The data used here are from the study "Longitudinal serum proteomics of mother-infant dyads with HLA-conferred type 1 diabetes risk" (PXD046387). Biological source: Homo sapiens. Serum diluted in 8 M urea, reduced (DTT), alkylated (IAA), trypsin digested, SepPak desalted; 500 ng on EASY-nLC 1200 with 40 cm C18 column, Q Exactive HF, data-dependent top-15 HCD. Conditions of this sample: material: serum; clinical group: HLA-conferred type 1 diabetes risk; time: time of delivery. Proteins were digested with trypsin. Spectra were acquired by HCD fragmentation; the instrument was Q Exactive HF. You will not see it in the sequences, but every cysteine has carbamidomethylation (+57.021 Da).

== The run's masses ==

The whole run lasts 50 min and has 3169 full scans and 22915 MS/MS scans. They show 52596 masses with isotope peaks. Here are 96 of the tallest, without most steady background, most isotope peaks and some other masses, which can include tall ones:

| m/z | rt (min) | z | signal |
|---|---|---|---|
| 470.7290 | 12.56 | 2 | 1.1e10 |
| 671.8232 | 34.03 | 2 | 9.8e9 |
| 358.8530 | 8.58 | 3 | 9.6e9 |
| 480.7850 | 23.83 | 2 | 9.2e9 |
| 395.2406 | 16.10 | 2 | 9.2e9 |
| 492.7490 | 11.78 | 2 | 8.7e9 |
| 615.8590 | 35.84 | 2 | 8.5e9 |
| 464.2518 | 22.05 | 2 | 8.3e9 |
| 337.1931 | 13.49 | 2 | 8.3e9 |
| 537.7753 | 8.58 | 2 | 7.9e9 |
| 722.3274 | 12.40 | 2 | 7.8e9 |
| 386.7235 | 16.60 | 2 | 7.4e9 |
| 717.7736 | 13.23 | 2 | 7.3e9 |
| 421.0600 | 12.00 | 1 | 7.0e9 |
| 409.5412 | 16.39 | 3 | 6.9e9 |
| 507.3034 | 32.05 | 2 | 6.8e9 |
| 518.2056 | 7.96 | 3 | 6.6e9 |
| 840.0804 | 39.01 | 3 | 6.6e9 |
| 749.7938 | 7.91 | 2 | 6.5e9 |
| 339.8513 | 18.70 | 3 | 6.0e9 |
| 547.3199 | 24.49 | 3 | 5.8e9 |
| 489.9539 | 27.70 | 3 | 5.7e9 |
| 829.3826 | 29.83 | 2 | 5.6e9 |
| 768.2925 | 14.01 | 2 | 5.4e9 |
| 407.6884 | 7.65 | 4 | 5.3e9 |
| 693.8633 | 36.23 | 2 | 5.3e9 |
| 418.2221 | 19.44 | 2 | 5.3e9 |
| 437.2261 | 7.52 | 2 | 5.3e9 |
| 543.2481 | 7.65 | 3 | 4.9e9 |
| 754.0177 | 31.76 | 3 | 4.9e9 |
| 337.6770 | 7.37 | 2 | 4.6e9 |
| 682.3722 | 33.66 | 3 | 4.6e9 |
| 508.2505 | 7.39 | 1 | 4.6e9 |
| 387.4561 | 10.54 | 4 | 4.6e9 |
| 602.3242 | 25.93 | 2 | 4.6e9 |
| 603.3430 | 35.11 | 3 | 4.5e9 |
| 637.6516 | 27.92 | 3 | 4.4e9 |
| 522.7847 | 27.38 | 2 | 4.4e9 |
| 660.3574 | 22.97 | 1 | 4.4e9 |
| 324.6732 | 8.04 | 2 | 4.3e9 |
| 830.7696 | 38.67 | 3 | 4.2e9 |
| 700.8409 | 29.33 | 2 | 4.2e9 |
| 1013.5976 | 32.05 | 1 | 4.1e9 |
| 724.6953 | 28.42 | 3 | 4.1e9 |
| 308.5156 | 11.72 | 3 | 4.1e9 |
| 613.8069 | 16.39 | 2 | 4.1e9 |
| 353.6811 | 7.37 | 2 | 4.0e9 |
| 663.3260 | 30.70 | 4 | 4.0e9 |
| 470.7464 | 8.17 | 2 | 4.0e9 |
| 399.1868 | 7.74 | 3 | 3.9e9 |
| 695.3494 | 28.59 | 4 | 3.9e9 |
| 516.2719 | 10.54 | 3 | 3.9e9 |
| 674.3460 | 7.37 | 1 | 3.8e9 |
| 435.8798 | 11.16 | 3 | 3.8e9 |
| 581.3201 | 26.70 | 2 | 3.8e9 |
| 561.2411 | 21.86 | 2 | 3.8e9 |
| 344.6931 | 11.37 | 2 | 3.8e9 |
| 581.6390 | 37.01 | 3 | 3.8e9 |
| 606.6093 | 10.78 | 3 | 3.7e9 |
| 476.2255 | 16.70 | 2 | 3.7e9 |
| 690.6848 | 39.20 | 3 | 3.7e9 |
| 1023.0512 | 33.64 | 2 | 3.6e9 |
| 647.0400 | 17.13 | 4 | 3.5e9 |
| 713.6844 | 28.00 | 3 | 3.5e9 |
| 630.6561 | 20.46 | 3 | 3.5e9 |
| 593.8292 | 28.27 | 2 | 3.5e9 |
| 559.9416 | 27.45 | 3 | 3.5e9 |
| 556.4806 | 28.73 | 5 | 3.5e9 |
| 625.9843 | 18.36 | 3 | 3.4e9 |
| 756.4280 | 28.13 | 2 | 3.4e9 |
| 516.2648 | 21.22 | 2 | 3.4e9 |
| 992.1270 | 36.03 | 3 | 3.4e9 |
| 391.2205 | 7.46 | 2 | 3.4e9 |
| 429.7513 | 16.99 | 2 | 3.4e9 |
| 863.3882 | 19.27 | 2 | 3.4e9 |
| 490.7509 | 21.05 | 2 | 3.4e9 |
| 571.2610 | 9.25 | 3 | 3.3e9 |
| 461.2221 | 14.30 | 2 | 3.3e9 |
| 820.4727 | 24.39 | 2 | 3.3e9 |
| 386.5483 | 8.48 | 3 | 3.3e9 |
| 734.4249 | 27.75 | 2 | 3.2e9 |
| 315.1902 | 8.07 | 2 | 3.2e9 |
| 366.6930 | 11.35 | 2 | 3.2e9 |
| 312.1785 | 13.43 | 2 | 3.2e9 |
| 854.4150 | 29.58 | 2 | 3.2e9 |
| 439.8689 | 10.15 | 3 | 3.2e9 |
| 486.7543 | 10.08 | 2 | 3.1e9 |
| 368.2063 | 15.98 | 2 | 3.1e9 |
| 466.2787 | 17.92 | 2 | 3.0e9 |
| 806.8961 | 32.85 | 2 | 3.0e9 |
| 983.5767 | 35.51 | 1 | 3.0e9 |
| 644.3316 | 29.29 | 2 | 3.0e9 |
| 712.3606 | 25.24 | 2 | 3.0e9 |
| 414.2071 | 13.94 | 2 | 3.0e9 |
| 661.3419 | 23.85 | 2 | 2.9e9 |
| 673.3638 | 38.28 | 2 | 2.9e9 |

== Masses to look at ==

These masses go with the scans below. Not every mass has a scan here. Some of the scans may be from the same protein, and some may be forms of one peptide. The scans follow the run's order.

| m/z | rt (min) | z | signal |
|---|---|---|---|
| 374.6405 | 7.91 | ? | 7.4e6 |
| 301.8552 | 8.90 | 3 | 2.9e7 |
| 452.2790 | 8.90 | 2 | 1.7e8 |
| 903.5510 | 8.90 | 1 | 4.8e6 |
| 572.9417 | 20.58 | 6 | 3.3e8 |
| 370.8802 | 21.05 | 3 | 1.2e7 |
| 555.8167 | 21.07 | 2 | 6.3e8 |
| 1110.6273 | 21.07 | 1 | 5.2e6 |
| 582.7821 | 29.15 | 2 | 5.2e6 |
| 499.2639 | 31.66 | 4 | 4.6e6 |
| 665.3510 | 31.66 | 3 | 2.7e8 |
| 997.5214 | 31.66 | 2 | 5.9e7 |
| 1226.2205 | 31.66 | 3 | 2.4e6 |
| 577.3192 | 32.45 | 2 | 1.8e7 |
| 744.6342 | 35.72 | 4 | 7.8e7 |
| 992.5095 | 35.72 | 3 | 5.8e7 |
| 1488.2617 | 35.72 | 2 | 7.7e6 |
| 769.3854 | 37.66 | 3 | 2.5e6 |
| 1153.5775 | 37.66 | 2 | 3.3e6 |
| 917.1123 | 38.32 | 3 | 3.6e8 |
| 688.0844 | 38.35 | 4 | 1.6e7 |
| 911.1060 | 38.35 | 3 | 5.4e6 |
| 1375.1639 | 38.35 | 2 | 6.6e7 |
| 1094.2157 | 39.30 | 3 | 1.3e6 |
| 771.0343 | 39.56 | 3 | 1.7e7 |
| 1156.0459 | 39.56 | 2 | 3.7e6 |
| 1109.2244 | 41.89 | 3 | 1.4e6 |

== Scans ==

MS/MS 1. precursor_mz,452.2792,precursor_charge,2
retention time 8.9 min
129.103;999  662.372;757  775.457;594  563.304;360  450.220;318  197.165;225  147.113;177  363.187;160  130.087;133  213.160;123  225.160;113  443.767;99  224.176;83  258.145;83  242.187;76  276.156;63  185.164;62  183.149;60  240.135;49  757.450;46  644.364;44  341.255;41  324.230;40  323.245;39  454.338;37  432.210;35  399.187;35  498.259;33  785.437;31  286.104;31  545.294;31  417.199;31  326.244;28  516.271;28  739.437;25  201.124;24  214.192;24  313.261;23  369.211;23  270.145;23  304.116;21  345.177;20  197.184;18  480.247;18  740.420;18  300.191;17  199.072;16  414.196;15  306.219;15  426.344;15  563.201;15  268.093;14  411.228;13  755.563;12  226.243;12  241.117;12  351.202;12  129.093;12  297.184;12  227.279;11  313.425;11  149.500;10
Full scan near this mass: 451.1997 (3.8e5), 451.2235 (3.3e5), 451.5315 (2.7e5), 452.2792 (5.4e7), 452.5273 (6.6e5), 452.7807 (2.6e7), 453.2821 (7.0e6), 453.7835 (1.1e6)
Fragment matches: 147.113 y1 +K | 276.156 y2 +E | 363.187 y3 +S | 450.220 y4 +S | 563.304 y5 +L | 662.372 y6 +V | 775.457 y7 +L | 242.187 b2 +KL | 341.255 b3 +V | 454.338 b4 +L | 757.450 b7 +SSE | 129.103 y1-H2O | 130.087 y1-NH3 | 258.145 y2-H2O | 345.177 y3-H2O | 432.210 y4-H2O | 545.294 y5-H2O | 644.364 y6-H2O | 224.176 b2-H2O | 225.160 b2-NH3 | 323.245 b3-H2O | 324.230 b3-NH3 | 739.437 b7-H2O | 740.420 b7-NH3 | 214.192 a2 | 313.261 a3 | 426.344 a4 | 443.767 prec-NH3²⁺ | 185.164 internal-LV-CO | 201.124 internal-LS | 213.160 internal-LV | 286.104 internal-SSE-H2O | 300.191 internal-VLS | 304.116 internal-SSE | 326.244 internal-LVL | 417.199 internal-LSSE
Interpretation: KLVLSSEK (0.99)
Source protein: Complement C3 (C3, P01024) (or a close relative)

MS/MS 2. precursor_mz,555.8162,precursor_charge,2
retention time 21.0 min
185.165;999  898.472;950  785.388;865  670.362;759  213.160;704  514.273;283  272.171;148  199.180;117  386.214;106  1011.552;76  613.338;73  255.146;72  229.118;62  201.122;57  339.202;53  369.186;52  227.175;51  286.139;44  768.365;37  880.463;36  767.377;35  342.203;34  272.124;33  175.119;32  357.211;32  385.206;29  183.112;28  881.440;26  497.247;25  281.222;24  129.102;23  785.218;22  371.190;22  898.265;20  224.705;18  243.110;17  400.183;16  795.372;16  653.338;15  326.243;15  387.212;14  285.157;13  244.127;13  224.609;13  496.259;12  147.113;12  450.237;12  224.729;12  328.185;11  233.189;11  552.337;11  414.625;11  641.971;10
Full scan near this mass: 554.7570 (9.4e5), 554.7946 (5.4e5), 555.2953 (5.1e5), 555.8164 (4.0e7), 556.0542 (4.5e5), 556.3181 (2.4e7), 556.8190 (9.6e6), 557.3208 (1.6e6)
Fragment matches: 175.119 y1 +R | 272.171 y2 +P | 386.214 y3 +N | 514.273 y4 +Q | 613.338 y5 +V | 670.362 y6 +G | 785.388 y7 +D | 898.472 y8 +L | 1011.552 y9 +L | 213.160 b2 +VL | 326.243 b3 +L | 255.146 y2-NH3 | 369.186 y3-NH3 | 496.259 y4-H2O | 497.247 y4-NH3 | 653.338 y6-NH3 | 767.377 y7-H2O | 768.365 y7-NH3 | 880.463 y8-H2O | 881.440 y8-NH3 | 185.165 a2 | 199.180 internal-LL-CO | 201.122 internal-LD-CO | 227.175 internal-LL | 229.118 internal-LD | 243.110 internal-QN | 272.124 internal-DGV | 285.157 internal-GVQ | 286.139 internal-LDG | 342.203 internal-LLD | 385.206 internal-LDGV | 400.183 internal-DGVQ
Interpretation: VLLDGVQNPR (0.99)
Source protein: Complement C3 (C3, P01024)

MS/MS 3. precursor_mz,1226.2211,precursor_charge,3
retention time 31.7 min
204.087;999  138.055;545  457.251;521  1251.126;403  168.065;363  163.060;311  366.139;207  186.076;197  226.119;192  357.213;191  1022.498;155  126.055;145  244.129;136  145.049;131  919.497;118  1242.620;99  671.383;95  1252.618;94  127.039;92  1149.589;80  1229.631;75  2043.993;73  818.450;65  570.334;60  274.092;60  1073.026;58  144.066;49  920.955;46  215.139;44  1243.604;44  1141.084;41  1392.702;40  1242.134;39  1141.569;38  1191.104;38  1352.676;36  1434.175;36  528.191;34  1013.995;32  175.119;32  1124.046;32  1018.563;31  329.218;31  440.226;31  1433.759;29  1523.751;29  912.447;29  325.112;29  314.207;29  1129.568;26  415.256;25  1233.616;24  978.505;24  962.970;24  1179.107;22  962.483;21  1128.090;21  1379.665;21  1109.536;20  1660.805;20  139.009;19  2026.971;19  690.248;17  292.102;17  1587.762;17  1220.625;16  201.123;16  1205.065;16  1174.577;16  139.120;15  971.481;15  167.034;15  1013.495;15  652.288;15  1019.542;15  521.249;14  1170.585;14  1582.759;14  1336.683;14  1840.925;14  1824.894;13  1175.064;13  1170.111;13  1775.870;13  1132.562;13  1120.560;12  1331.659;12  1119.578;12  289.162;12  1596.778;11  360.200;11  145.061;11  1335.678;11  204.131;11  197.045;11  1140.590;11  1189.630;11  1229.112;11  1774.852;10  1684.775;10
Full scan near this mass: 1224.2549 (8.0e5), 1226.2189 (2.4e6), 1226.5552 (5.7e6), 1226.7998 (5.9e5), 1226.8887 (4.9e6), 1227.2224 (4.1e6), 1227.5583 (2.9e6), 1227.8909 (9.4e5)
Fragment matches: 175.119 y1 +R | 289.162 y2 +N | 360.200 y3 +A | 457.251 y4 +P | 570.334 y5 +I | 671.383 y6 +T | 818.450 y7 +F | 919.497 y8 +T | 1018.563 y9 +V | 1189.630 y11 +GN | 1840.925 y17 | 920.955 y17²⁺ | 971.481 y18²⁺ +T | 201.123 b2 +TV | 314.207 b3 +L | 415.256 b4 +T | 440.226 y4-NH3 | 912.447 y17-NH3²⁺ | 962.483 y18-H2O²⁺ | 962.970 y18-NH3²⁺ | 138.055 HexNAc fragment | 144.066 HexNAc fragment | 168.065 HexNAc-2H2O | 186.076 HexNAc-H2O | 204.087 HexNAc | 366.139 HexHexNAc | 528.191 Hex2HexNAc | 1128.090 Y0²⁺ | 1229.631 Y1²⁺ | 215.139 internal-LT | 521.249 internal-PATNH | 652.288 internal-PATNHM
Interpretation: TVLTPATNHMGNVTFTIPANR, glycosylated (about 1419 Da of glycan, composition uncertain), taking the precursor as the M+2 isotope peak (0.90)
Source protein: Complement C3 (C3, P01024)

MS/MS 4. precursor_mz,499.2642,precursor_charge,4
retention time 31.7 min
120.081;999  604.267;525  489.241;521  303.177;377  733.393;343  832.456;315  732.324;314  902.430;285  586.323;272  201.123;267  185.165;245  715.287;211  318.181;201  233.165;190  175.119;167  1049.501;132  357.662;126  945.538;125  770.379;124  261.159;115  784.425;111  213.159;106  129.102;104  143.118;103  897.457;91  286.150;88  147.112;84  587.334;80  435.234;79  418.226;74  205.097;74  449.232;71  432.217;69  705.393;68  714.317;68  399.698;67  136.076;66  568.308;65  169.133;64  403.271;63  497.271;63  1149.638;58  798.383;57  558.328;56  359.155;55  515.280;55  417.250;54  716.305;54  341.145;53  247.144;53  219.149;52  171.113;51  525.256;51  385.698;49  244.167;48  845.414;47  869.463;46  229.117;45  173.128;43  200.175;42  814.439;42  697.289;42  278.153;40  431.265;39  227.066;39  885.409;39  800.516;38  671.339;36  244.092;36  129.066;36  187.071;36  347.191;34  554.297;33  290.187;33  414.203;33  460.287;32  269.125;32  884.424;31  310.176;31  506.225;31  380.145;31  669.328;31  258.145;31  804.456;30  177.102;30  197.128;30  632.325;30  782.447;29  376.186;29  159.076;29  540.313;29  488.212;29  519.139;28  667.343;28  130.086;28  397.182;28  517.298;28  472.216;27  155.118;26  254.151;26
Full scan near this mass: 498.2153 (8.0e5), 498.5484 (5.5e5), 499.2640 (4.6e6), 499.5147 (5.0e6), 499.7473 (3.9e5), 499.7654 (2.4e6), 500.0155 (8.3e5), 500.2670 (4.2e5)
Fragment matches: 175.119 y1 +R | 303.177 y2 +Q | 432.217 y3 +E | 489.241 y4 +G | 604.267 y5 +D | 732.324 y6 +Q | 845.414 y7 +I | 902.430 y8 +G | 1049.501 y9 +F | 525.256 y9²⁺ | 515.280 b5 | 258.145 b5²⁺ | 586.323 b6 +A | 733.393 b7 +F | 832.456 b8 +V | 945.538 b9 +I | 1149.638 b11 +FG | 286.150 y2-NH3 | 414.203 y3-H2O | 472.216 y4-NH3 | 714.317 y6-H2O | 357.662 y6-H2O²⁺ | 884.424 y8-H2O | 885.409 y8-NH3 | 497.271 b5-H2O | 568.308 b6-H2O | 814.439 b8-H2O | 200.175 a2 | 558.328 a6 | 705.393 a7 | 804.456 a8 | 143.118 internal-GI-CO | 159.076 internal-GT | 171.113 internal-GI | 177.102 internal-FG-CO | 185.165 internal-VI-CO | 187.071 internal-EG | 201.123 internal-VE-CO | 205.097 internal-FG | 213.159 internal-VI | 219.149 internal-FV-CO | 229.117 internal-VE | 233.165 internal-IF-CO | 244.092 internal-QD | 247.144 internal-FV | 261.159 internal-IF | 318.181 internal-AFV | 359.155 internal-EGTA | 417.250 internal-VIFG | 431.265 internal-AFVI | 120.081 Imm-F
Interpretation: KVEGTAFVIFGIQDGEQR (0.99)
Source protein: Complement C3 (C3, P01024)

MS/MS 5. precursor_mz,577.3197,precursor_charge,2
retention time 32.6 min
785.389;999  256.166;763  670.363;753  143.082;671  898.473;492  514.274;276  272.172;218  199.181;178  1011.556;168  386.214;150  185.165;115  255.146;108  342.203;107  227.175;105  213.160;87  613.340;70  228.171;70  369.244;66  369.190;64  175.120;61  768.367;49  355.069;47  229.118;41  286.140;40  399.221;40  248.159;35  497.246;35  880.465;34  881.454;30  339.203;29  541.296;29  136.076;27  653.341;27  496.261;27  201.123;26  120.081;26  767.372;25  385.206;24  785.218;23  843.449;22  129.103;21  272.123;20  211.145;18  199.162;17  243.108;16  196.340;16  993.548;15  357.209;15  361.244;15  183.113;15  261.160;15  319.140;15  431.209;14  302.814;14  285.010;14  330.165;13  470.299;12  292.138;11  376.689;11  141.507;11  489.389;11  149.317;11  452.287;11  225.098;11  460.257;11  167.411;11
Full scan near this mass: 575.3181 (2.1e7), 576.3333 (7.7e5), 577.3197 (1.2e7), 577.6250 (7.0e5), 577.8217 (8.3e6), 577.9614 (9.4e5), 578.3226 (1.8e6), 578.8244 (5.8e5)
Compared with scan 2, the neutral mass is about 43.01 Da heavier. The peaks in common include scan 2's y2, y3, y4, y5, y6, y7, y8 and y9. Shifted by that mass: scan 2's b2 to 256.166.
Fragment matches: 175.120 y1 +R | 272.172 y2 +P | 386.214 y3 +N | 514.274 y4 +Q | 613.340 y5 +V | 670.363 y6 +G | 785.389 y7 +D | 898.473 y8 +L | 1011.556 y9 +L | 143.082 b1 +[+43.0058]-V | 256.166 b2 +L | 541.296 b5 +LDG | 255.146 y2-NH3 | 369.190 y3-NH3 | 496.261 y4-H2O | 497.246 y4-NH3 | 653.341 y6-NH3 | 767.372 y7-H2O | 768.367 y7-NH3 | 880.465 y8-H2O | 881.454 y8-NH3 | 993.548 y9-H2O | 228.171 a2 | 199.181 internal-LL-CO | 201.123 internal-LD-CO | 227.175 internal-LL | 229.118 internal-LD | 243.108 internal-QN | 272.123 internal-DGV | 286.140 internal-LDG | 342.203 internal-LLD | 385.206 internal-LDGV | 399.221 internal-LLDG
Interpretation: [+43.0058]-VLLDGVQNPR (0.85) or none of these (0.15)
Source protein: Complement C3 (C3, P01024)

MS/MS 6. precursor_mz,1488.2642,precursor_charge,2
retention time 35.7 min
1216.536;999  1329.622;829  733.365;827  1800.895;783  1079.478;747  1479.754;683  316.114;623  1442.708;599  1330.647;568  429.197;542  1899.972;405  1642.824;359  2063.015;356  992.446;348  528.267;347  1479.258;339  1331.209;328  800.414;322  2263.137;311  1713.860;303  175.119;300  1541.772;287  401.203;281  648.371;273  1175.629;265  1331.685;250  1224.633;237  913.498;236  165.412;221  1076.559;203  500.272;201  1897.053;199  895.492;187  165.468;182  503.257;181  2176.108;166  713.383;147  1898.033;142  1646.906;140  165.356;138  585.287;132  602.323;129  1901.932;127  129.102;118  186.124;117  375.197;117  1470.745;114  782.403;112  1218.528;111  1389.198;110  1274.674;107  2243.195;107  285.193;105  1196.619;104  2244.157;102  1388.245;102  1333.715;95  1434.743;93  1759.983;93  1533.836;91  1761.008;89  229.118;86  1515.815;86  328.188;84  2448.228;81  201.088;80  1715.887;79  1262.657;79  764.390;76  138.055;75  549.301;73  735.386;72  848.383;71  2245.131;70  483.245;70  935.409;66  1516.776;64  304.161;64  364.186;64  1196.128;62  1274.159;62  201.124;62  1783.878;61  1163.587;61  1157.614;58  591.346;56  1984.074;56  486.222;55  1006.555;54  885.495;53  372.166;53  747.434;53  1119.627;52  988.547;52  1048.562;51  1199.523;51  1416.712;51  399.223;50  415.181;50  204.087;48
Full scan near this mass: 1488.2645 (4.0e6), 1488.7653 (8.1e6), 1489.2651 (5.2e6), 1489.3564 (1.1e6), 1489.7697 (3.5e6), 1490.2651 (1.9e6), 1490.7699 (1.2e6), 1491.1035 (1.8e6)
Fragment matches: 175.119 y1 +R | 304.161 y2 +E | 375.197 y3 +A | 503.257 y4 +Q | 602.323 y5 +V | 733.365 y6 +M | 848.383 y7 +D | 992.446 y9 +GS | 1079.478 y10 +S | 1216.536 y11 +H | 1329.622 y12 +L | 1442.708 y13 +I | 1541.772 y14 +V | 1642.824 y15 +T | 1713.860 y16 +A | 1800.895 y17 +S | 1899.972 y18 +V | 2063.015 y19 +Y | 2176.108 y20 +L | 2263.137 y21 +S | 1196.128 y22²⁺ +K | 2448.228 y23 +G | 1224.633 y23²⁺ | 1274.159 y24²⁺ +V | 201.088 b2 +AE | 316.114 b3 +D | 429.197 b4 +L | 528.267 b5 +V | 585.287 b6 +G | 713.383 b7 +K | 800.414 b8 +S | 913.498 b9 +L | 1076.559 b10 +Y | 1175.629 b11 +V | 1262.657 b12 +S | 1333.715 b13 +A | 1434.743 b14 +T | 1646.906 b16 +VI | 1759.983 b17 +L | 1897.053 b18 +H | 1984.074 b19 +S | 1199.523 y11-NH3 | 1783.878 y17-NH3 | 2245.131 y21-H2O | 782.403 b8-H2O | 895.492 b9-H2O | 1157.614 b11-H2O | 1515.815 b15-H2O | 1516.776 b15-NH3 | 401.203 a4 | 500.272 a5 | 1048.562 a10 | 1479.258 prec-H2O²⁺ | 1479.754 prec-NH3²⁺ | 186.124 internal-GK | 201.124 internal-SL | 229.118 internal-DL | 285.193 internal-VGK | 328.188 internal-DLV | 364.186 internal-SLY
Interpretation: AEDLVGKSLYVSATVILHSGSDMVQAER (0.99)
Source protein: Complement C3 (C3, P01024)

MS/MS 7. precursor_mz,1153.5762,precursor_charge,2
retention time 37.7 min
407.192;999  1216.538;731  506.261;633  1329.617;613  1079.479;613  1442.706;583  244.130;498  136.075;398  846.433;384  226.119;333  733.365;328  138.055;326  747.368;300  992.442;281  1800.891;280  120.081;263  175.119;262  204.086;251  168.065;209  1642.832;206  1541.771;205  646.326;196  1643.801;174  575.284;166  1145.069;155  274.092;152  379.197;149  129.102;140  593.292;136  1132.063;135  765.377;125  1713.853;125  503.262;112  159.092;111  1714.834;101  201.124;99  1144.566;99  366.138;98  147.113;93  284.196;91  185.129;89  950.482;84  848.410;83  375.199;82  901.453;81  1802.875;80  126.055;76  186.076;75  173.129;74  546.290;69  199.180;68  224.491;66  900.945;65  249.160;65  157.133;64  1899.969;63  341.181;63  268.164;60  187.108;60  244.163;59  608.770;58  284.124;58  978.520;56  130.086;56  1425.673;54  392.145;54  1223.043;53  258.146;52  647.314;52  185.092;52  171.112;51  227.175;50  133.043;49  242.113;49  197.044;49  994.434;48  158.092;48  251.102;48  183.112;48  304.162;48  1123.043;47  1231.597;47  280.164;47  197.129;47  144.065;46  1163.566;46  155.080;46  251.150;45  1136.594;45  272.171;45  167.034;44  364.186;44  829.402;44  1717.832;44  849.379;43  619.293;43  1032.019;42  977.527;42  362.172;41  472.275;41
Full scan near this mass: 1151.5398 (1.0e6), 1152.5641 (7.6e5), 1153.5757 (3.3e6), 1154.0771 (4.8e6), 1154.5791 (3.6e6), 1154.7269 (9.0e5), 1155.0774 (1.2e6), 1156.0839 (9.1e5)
Relative to scan 6, the neutral mass is about 669.38 Da lighter. Recurring here: that scan's y11, y12, y13, y14, y15, y16, y17 and y18. Shifted by that mass: scan 6's b10 to 407.192 (b3 here), b11 to 506.261 (b4 here), b12 to 593.292 (b5 here), b14 to 765.377 (b7 here), b16 to 977.527 (b9 here).
Fragment matches: 175.119 y1 +R | 304.162 y2 +E | 375.199 y3 +A | 503.262 y4 +Q | 733.365 y6 +MV | 992.442 y9 +GSD | 1079.479 y10 +S | 1216.538 y11 +H | 608.770 y11²⁺ | 1329.617 y12 +L | 1442.706 y13 +I | 1541.771 y14 +V | 1642.832 y15 +T | 1713.853 y16 +A | 1800.891 y17 +S | 900.945 y17²⁺ | 1899.969 y18 +V | 950.482 y18²⁺ | 1032.019 y19²⁺ +Y | 244.130 b2 +[+43.0058]-SL | 407.192 b3 +Y | 506.261 b4 +V | 593.292 b5 +S | 765.377 b7 +AT | 977.527 b9 +VI | 158.092 y1-NH3 | 1425.673 y13-NH3 | 226.119 b2-H2O | 575.284 b5-H2O | 646.326 b6-H2O | 747.368 b7-H2O | 846.433 b8-H2O | 379.197 a3 | 1144.566 prec-H2O²⁺ | 1145.069 prec-NH3²⁺ | 173.129 internal-TV-CO | 183.112 internal-TV-H2O | 187.108 internal-VS | 199.180 internal-IL-CO | 201.124 internal-TV | 227.175 internal-IL | 251.150 internal-LH | 258.146 internal-VSA | 136.075 Imm-Y | 901.453 y17²⁺ M+1
Interpretation: [+43.0058]-SLYVSATVILHSGSDMVQAER (0.90)
Source protein: Complement C3 (C3, P01024)

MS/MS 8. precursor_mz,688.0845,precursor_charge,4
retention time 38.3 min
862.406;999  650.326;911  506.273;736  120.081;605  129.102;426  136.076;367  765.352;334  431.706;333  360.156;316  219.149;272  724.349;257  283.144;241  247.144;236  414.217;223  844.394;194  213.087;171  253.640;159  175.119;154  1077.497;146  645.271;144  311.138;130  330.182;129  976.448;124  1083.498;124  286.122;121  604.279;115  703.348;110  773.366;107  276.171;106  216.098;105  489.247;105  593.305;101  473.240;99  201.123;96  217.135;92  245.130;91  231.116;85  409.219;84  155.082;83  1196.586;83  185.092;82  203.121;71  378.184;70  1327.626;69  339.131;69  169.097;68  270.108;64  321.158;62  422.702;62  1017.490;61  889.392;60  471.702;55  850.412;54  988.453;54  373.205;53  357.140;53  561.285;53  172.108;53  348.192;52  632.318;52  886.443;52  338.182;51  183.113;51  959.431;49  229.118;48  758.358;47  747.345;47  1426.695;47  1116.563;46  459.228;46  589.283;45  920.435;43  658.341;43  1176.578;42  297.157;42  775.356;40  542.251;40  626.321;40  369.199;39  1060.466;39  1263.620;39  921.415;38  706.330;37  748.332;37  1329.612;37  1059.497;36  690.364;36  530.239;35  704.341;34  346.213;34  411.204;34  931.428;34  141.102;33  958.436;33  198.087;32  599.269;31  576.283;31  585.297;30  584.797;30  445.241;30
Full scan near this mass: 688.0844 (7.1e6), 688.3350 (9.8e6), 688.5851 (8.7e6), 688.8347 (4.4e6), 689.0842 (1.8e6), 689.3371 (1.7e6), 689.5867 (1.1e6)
Fragment matches: 175.119 y1 +R | 338.182 y2 +Y | 409.219 y3 +A | 506.273 y4 +P | 253.640 y4²⁺ | 650.326 y6 +GS | 765.352 y7 +D | 862.406 y8 +P | 431.706 y8²⁺ | 976.448 y9 +N | 1077.497 y10 +T | 311.138 b2 +YF | 593.305 b5 +KPG | 297.157 b5²⁺ | 724.349 b6 +M | 411.204 b7²⁺ +P | 1083.498 b9 +FD | 542.251 b9²⁺ | 1196.586 b10 +L | 1327.626 b11 +M | 1426.695 b12 +V | 321.158 y2-NH3 | 489.247 y4-NH3 | 632.318 y6-H2O | 747.345 y7-H2O | 748.332 y7-NH3 | 844.394 y8-H2O | 422.702 y8-H2O²⁺ | 958.436 y9-H2O | 1060.466 y10-NH3 | 703.348 y13-NH3²⁺ | 576.283 b5-NH3 | 283.144 a2 | 141.102 internal-PA-CO | 155.082 internal-PG | 169.097 internal-PA | 183.113 internal-VT-H2O | 185.092 internal-SP | 198.087 internal-TN-H2O | 201.123 internal-VT | 203.121 internal-MV-CO | 213.087 internal-PD | 216.098 internal-TN | 217.135 internal-PF-CO | 219.149 internal-VF-CO | 229.118 internal-DL | 231.116 internal-MV | 245.130 internal-PF | 247.144 internal-VF | 270.108 internal-PDG | 276.171 internal-FK | 286.122 internal-PGM | 330.182 internal-FVT-H2O | 346.213 internal-VFV | 348.192 internal-FVT | 357.140 internal-PDGS | 360.156 internal-PFD | 378.184 internal-MVF | 414.217 internal-KPGM | 459.228 internal-DLMV | 473.240 internal-PFDL | 604.279 internal-PFDLM | 645.271 internal-PGMPFD | 120.081 Imm-F | 136.076 Imm-Y
Interpretation: YFKPGMPFDLMVFVTNPDGSPAYR (0.99)
Source protein: Complement C3 (C3, P01024)

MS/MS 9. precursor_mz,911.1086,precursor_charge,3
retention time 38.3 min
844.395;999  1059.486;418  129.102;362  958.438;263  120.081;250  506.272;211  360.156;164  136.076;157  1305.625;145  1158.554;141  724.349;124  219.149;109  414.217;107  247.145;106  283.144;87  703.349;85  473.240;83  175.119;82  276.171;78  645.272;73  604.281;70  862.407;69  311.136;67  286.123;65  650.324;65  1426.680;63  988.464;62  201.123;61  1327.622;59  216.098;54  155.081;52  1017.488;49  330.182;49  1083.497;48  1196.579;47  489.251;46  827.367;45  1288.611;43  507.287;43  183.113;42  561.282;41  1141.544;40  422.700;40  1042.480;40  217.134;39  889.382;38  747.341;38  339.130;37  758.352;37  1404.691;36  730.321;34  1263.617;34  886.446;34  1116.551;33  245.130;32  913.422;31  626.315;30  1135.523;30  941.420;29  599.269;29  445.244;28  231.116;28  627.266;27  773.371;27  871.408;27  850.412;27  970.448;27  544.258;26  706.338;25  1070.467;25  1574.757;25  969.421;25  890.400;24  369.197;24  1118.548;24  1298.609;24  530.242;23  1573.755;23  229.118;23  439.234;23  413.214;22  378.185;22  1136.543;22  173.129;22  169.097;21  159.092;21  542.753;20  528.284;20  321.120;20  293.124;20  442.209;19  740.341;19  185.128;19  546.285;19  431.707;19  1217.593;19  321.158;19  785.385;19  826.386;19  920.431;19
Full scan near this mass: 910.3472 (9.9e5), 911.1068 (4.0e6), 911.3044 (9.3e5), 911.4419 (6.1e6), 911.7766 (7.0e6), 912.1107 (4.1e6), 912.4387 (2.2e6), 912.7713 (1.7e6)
Fragment matches: nothing assigned
Interpretation: not identified

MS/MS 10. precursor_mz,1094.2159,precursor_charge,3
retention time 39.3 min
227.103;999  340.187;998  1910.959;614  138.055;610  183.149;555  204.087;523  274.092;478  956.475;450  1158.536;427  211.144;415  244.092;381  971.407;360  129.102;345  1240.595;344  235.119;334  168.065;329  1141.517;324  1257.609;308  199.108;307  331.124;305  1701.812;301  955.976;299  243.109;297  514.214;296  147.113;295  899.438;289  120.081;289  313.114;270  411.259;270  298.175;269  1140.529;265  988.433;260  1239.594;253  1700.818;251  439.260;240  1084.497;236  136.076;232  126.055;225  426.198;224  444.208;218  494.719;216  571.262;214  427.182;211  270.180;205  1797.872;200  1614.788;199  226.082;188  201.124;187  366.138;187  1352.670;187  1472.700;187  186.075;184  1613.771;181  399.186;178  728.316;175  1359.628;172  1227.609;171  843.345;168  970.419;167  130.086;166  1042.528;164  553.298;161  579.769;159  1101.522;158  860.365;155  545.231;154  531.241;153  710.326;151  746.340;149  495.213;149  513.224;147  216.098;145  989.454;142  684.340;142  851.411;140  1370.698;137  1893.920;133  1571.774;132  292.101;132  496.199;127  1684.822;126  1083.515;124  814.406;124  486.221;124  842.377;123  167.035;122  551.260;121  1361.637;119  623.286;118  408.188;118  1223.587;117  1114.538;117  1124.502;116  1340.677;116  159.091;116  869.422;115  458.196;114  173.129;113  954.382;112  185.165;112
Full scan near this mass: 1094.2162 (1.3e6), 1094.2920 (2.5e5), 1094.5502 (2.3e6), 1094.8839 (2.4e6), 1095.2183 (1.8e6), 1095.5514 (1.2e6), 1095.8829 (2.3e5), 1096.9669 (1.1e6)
Fragment matches: 147.113 y1 +K | 1613.771 y13 | 1700.818 y14 +S | 1910.959 y16 +PL | 955.976 y16²⁺ | 244.092 b2 +QD | 331.124 b3 +S | 444.208 b4 +L | 531.241 b5 +S | 746.340 b7 +SQ | 860.365 b8 +N | 988.433 b9 +Q | 1101.522 b10 +L | 1158.536 b11 +G | 1257.609 b12 +V | 1370.698 b13 +L | 129.102 y1-H2O | 130.086 y1-NH3 | 1893.920 y16-NH3 | 226.082 b2-H2O | 313.114 b3-H2O | 426.198 b4-H2O | 427.182 b4-NH3 | 513.224 b5-H2O | 514.214 b5-NH3 | 728.316 b7-H2O | 843.345 b8-NH3 | 970.419 b9-H2O | 971.407 b9-NH3 | 1083.515 b10-H2O | 1084.497 b10-NH3 | 1140.529 b11-H2O | 1141.517 b11-NH3 | 1239.594 b12-H2O | 1240.595 b12-NH3 | 1352.670 b13-H2O | 216.098 a2 | 270.180 internal-LGV | 298.175 internal-PLS | 340.187 internal-IPE | 411.259 internal-LPLS | 458.196 internal-SQNQ | 553.298 internal-PELVN | 159.091 Imm-W | 956.475 y16²⁺ M+1 | 1614.788 y13 M+1 | 1701.812 y14 M+1
Interpretation: QDSLSSQNQLGVLPLSWD[-18.0106]IPELVNM[+15.9949]GQWK (0.55) or QDSLSSQNQLGVLPLSWDIPE[-18.0106]LVNM[+15.9949]GQWK (0.20) or none of these (0.25)
Source protein: Complement C3 (C3, P01024), if the peptide is right

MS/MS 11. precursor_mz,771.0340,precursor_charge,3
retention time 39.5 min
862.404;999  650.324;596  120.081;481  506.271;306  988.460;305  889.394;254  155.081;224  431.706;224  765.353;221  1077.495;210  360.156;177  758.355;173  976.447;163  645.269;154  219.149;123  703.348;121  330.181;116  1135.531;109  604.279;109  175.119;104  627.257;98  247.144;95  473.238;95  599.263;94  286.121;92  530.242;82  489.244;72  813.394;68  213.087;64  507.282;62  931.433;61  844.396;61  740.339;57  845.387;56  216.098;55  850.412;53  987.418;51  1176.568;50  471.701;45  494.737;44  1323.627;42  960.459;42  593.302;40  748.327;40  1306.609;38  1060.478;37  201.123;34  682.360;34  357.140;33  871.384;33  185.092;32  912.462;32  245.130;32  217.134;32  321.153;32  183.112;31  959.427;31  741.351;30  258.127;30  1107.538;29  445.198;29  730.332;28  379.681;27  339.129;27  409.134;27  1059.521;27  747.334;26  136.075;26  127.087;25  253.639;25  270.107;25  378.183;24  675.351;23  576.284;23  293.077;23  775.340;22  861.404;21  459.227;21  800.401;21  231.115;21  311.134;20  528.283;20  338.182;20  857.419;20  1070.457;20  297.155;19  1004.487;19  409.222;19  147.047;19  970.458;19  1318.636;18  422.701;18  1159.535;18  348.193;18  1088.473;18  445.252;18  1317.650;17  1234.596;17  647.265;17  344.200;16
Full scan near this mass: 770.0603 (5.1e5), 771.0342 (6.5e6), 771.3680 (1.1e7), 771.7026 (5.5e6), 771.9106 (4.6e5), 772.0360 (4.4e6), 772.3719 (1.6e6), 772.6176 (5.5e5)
Compared with scan 8, this peptide measures about 438.23 Da lighter. Shared peaks include scan 8's y4, y4²⁺, y6, y7, y8, y8²⁺, y9 and y10. Shifted by that mass: that scan's b5 to 155.081 (b2 here), b6 to 286.121 (b3 here), b9 to 645.269 (b6 here), b10 to 758.355 (b7 here), b11 to 889.394 (b8 here).
Fragment matches: 175.119 y1 +R | 338.182 y2 +Y | 409.222 y3 +A | 506.271 y4 +P | 253.639 y4²⁺ | 593.302 y5 +S | 297.155 y5²⁺ | 650.324 y6 +G | 765.353 y7 +D | 862.404 y8 +P | 431.706 y8²⁺ | 976.447 y9 +N | 1077.495 y10 +T | 1176.568 y11 +V | 1323.627 y12 +F | 155.081 b2 +PG | 286.121 b3 +M | 530.242 b5 +PF | 645.269 b6 +D | 758.355 b7 +L | 889.394 b8 +M | 988.460 b9 +V | 1135.531 b10 +F | 1234.596 b11 +V | 321.153 y2-NH3 | 489.244 y4-NH3 | 747.334 y7-H2O | 748.327 y7-NH3 | 844.396 y8-H2O | 422.701 y8-H2O²⁺ | 959.427 y9-NH3 | 1159.535 y11-NH3 | 1306.609 y12-NH3 | 1004.487 y18-H2O²⁺ | 627.257 b6-H2O | 740.339 b7-H2O | 871.384 b8-H2O | 970.458 b9-H2O | 127.087 a2 | 258.127 a3 | 861.404 a8 | 1107.538 a10 | 183.112 internal-VT-H2O | 185.092 internal-SP | 201.123 internal-VT | 213.087 internal-PD | 216.098 internal-TN | 217.134 internal-PF-CO | 219.149 internal-VF-CO | 231.115 internal-MV | 245.130 internal-PF | 247.144 internal-VF | 270.107 internal-PDG | 330.181 internal-FVT-H2O | 344.200 internal-LMV | 348.193 internal-FVT | 357.140 internal-PDGS | 360.156 internal-PFD | 378.183 internal-MVF | 459.227 internal-DLMV | 473.238 internal-PFDL | 604.279 internal-PFDLM | 703.348 internal-PFDLMV | 120.081 Imm-F | 136.075 Imm-Y
Interpretation: PGMPFDLMVFVTNPDGSPAYR (0.99)
Source protein: Complement C3 (C3, P01024)

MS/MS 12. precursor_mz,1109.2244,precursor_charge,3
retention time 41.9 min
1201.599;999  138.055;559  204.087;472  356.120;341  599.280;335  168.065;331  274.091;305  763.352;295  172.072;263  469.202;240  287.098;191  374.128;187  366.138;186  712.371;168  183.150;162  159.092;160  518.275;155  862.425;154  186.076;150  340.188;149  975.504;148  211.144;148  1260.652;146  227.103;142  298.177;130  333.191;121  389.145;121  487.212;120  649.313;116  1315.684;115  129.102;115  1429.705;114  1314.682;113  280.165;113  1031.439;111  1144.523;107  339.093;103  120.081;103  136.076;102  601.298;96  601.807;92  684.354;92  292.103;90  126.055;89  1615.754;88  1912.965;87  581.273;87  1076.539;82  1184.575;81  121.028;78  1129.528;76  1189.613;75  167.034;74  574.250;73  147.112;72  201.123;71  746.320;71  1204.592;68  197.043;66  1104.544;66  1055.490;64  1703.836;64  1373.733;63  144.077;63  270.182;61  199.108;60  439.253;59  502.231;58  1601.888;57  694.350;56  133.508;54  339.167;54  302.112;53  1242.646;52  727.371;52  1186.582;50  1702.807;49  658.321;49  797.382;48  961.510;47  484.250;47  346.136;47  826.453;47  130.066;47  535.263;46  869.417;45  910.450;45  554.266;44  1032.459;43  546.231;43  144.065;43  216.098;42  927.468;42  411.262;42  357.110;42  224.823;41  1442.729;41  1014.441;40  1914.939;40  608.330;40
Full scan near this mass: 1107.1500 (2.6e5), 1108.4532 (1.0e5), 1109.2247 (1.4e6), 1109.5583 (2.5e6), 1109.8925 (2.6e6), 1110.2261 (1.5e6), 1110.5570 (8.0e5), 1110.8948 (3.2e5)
Fragment matches: 147.112 y1 +K | 333.191 y2 +W | 518.275 y4 +GQ | 649.313 y5 +M | 763.352 y6 +N | 862.425 y7 +V | 975.504 y8 +L | 1104.544 y9 +E | 1201.599 y10 +P | 601.298 y10²⁺ | 1314.682 y11 +I | 1429.705 y12 +D | 1702.807 y14 +SW | 1912.965 y16 +PL | 172.072 b1 +[+43.0058]-Q | 287.098 b2 +D | 374.128 b3 +S | 487.212 b4 +L | 574.250 b5 +S | 1031.439 b9 | 1144.523 b10 +L | 129.102 y1-H2O | 746.320 y6-NH3 | 1184.575 y10-NH3 | 1260.652 y22-NH3²⁺ | 356.120 b3-H2O | 357.110 b3-NH3 | 469.202 b4-H2O | 144.077 a1 | 346.136 a3 | 183.150 internal-LP-CO | 199.108 internal-PE-CO | 201.123 internal-SL | 211.144 internal-LP | 216.098 internal-SQ | 227.103 internal-PE | 270.182 internal-LGV | 280.165 internal-PLS-H2O | 298.177 internal-PLS | 302.112 internal-WD | 340.188 internal-IPE | 389.145 internal-SWD | 439.253 internal-PELV | 484.250 internal-QNQL | 502.231 internal-LSWD | 599.280 internal-PLSWD | 159.092 Imm-W | 1315.684 y11 M+1
Interpretation: [+43.0058]-QDSLSSQNQLGVLPLSWDIPELVNMGQWK (0.90)
Source protein: Complement C3 (C3, P01024)

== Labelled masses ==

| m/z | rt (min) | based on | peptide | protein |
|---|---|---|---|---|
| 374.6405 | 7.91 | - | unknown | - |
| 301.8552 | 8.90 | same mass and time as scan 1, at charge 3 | KLVLSSEK | C3 (or a close relative) |
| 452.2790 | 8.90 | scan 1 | KLVLSSEK | C3 (or a close relative) |
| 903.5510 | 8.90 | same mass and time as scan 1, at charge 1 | KLVLSSEK | C3 (or a close relative) |
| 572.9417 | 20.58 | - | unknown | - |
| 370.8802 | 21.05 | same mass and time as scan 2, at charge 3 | VLLDGVQNPR | C3 |
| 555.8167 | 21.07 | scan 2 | VLLDGVQNPR | C3 |
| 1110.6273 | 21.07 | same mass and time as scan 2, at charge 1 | VLLDGVQNPR | C3 |
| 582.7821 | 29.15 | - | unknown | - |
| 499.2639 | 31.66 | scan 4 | KVEGTAFVIFGIQDGEQR | C3 |
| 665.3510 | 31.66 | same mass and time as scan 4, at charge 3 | KVEGTAFVIFGIQDGEQR | C3 |
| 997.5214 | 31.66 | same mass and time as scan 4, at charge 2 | KVEGTAFVIFGIQDGEQR | C3 |
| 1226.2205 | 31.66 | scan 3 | TVLTPATNHMGNVTFTIPANR with an N-glycan of about 1419 Da, composition not settled, taking the precursor as the M+2 isotope peak | C3 |
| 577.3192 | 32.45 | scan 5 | [+43.0058]-VLLDGVQNPR | C3 |
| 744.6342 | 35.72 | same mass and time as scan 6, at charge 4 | AEDLVGKSLYVSATVILHSGSDMVQAER | C3 |
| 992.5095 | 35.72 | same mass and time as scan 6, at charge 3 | AEDLVGKSLYVSATVILHSGSDMVQAER | C3 |
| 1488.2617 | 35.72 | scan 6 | AEDLVGKSLYVSATVILHSGSDMVQAER | C3 |
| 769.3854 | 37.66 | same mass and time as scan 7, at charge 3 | [+43.0058]-SLYVSATVILHSGSDMVQAER | C3 |
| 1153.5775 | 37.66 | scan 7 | [+43.0058]-SLYVSATVILHSGSDMVQAER | C3 |
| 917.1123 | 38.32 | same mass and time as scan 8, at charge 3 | YFKPGMPFDLMVFVTNPDGSPAYR | C3 |
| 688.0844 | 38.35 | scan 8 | YFKPGMPFDLMVFVTNPDGSPAYR | C3 |
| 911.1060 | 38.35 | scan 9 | unknown | - |
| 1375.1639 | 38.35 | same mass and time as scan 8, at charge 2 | YFKPGMPFDLMVFVTNPDGSPAYR | C3 |
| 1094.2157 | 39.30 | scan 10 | QDSLSSQNQLGVLPLSWD[-18.0106]IPELVNM[+15.9949]GQWK (uncertain) | C3, if the peptide is right |
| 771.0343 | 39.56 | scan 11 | PGMPFDLMVFVTNPDGSPAYR | C3 |
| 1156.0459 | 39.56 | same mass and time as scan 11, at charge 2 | PGMPFDLMVFVTNPDGSPAYR | C3 |
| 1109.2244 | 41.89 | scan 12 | [+43.0058]-QDSLSSQNQLGVLPLSWDIPELVNMGQWK | C3 |

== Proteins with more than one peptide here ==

- Scans 1, 2, 3, 4, 5, 6, 7, 8, 11 and 12: 9 peptides of Complement C3 (C3, P01024). These scans cover residues 66-94, 177-205, 264-281, 306-343 and 363-386 of its 1663 residues. 1 of the peptides could also come from a close relative. Scan 10 may belong here too.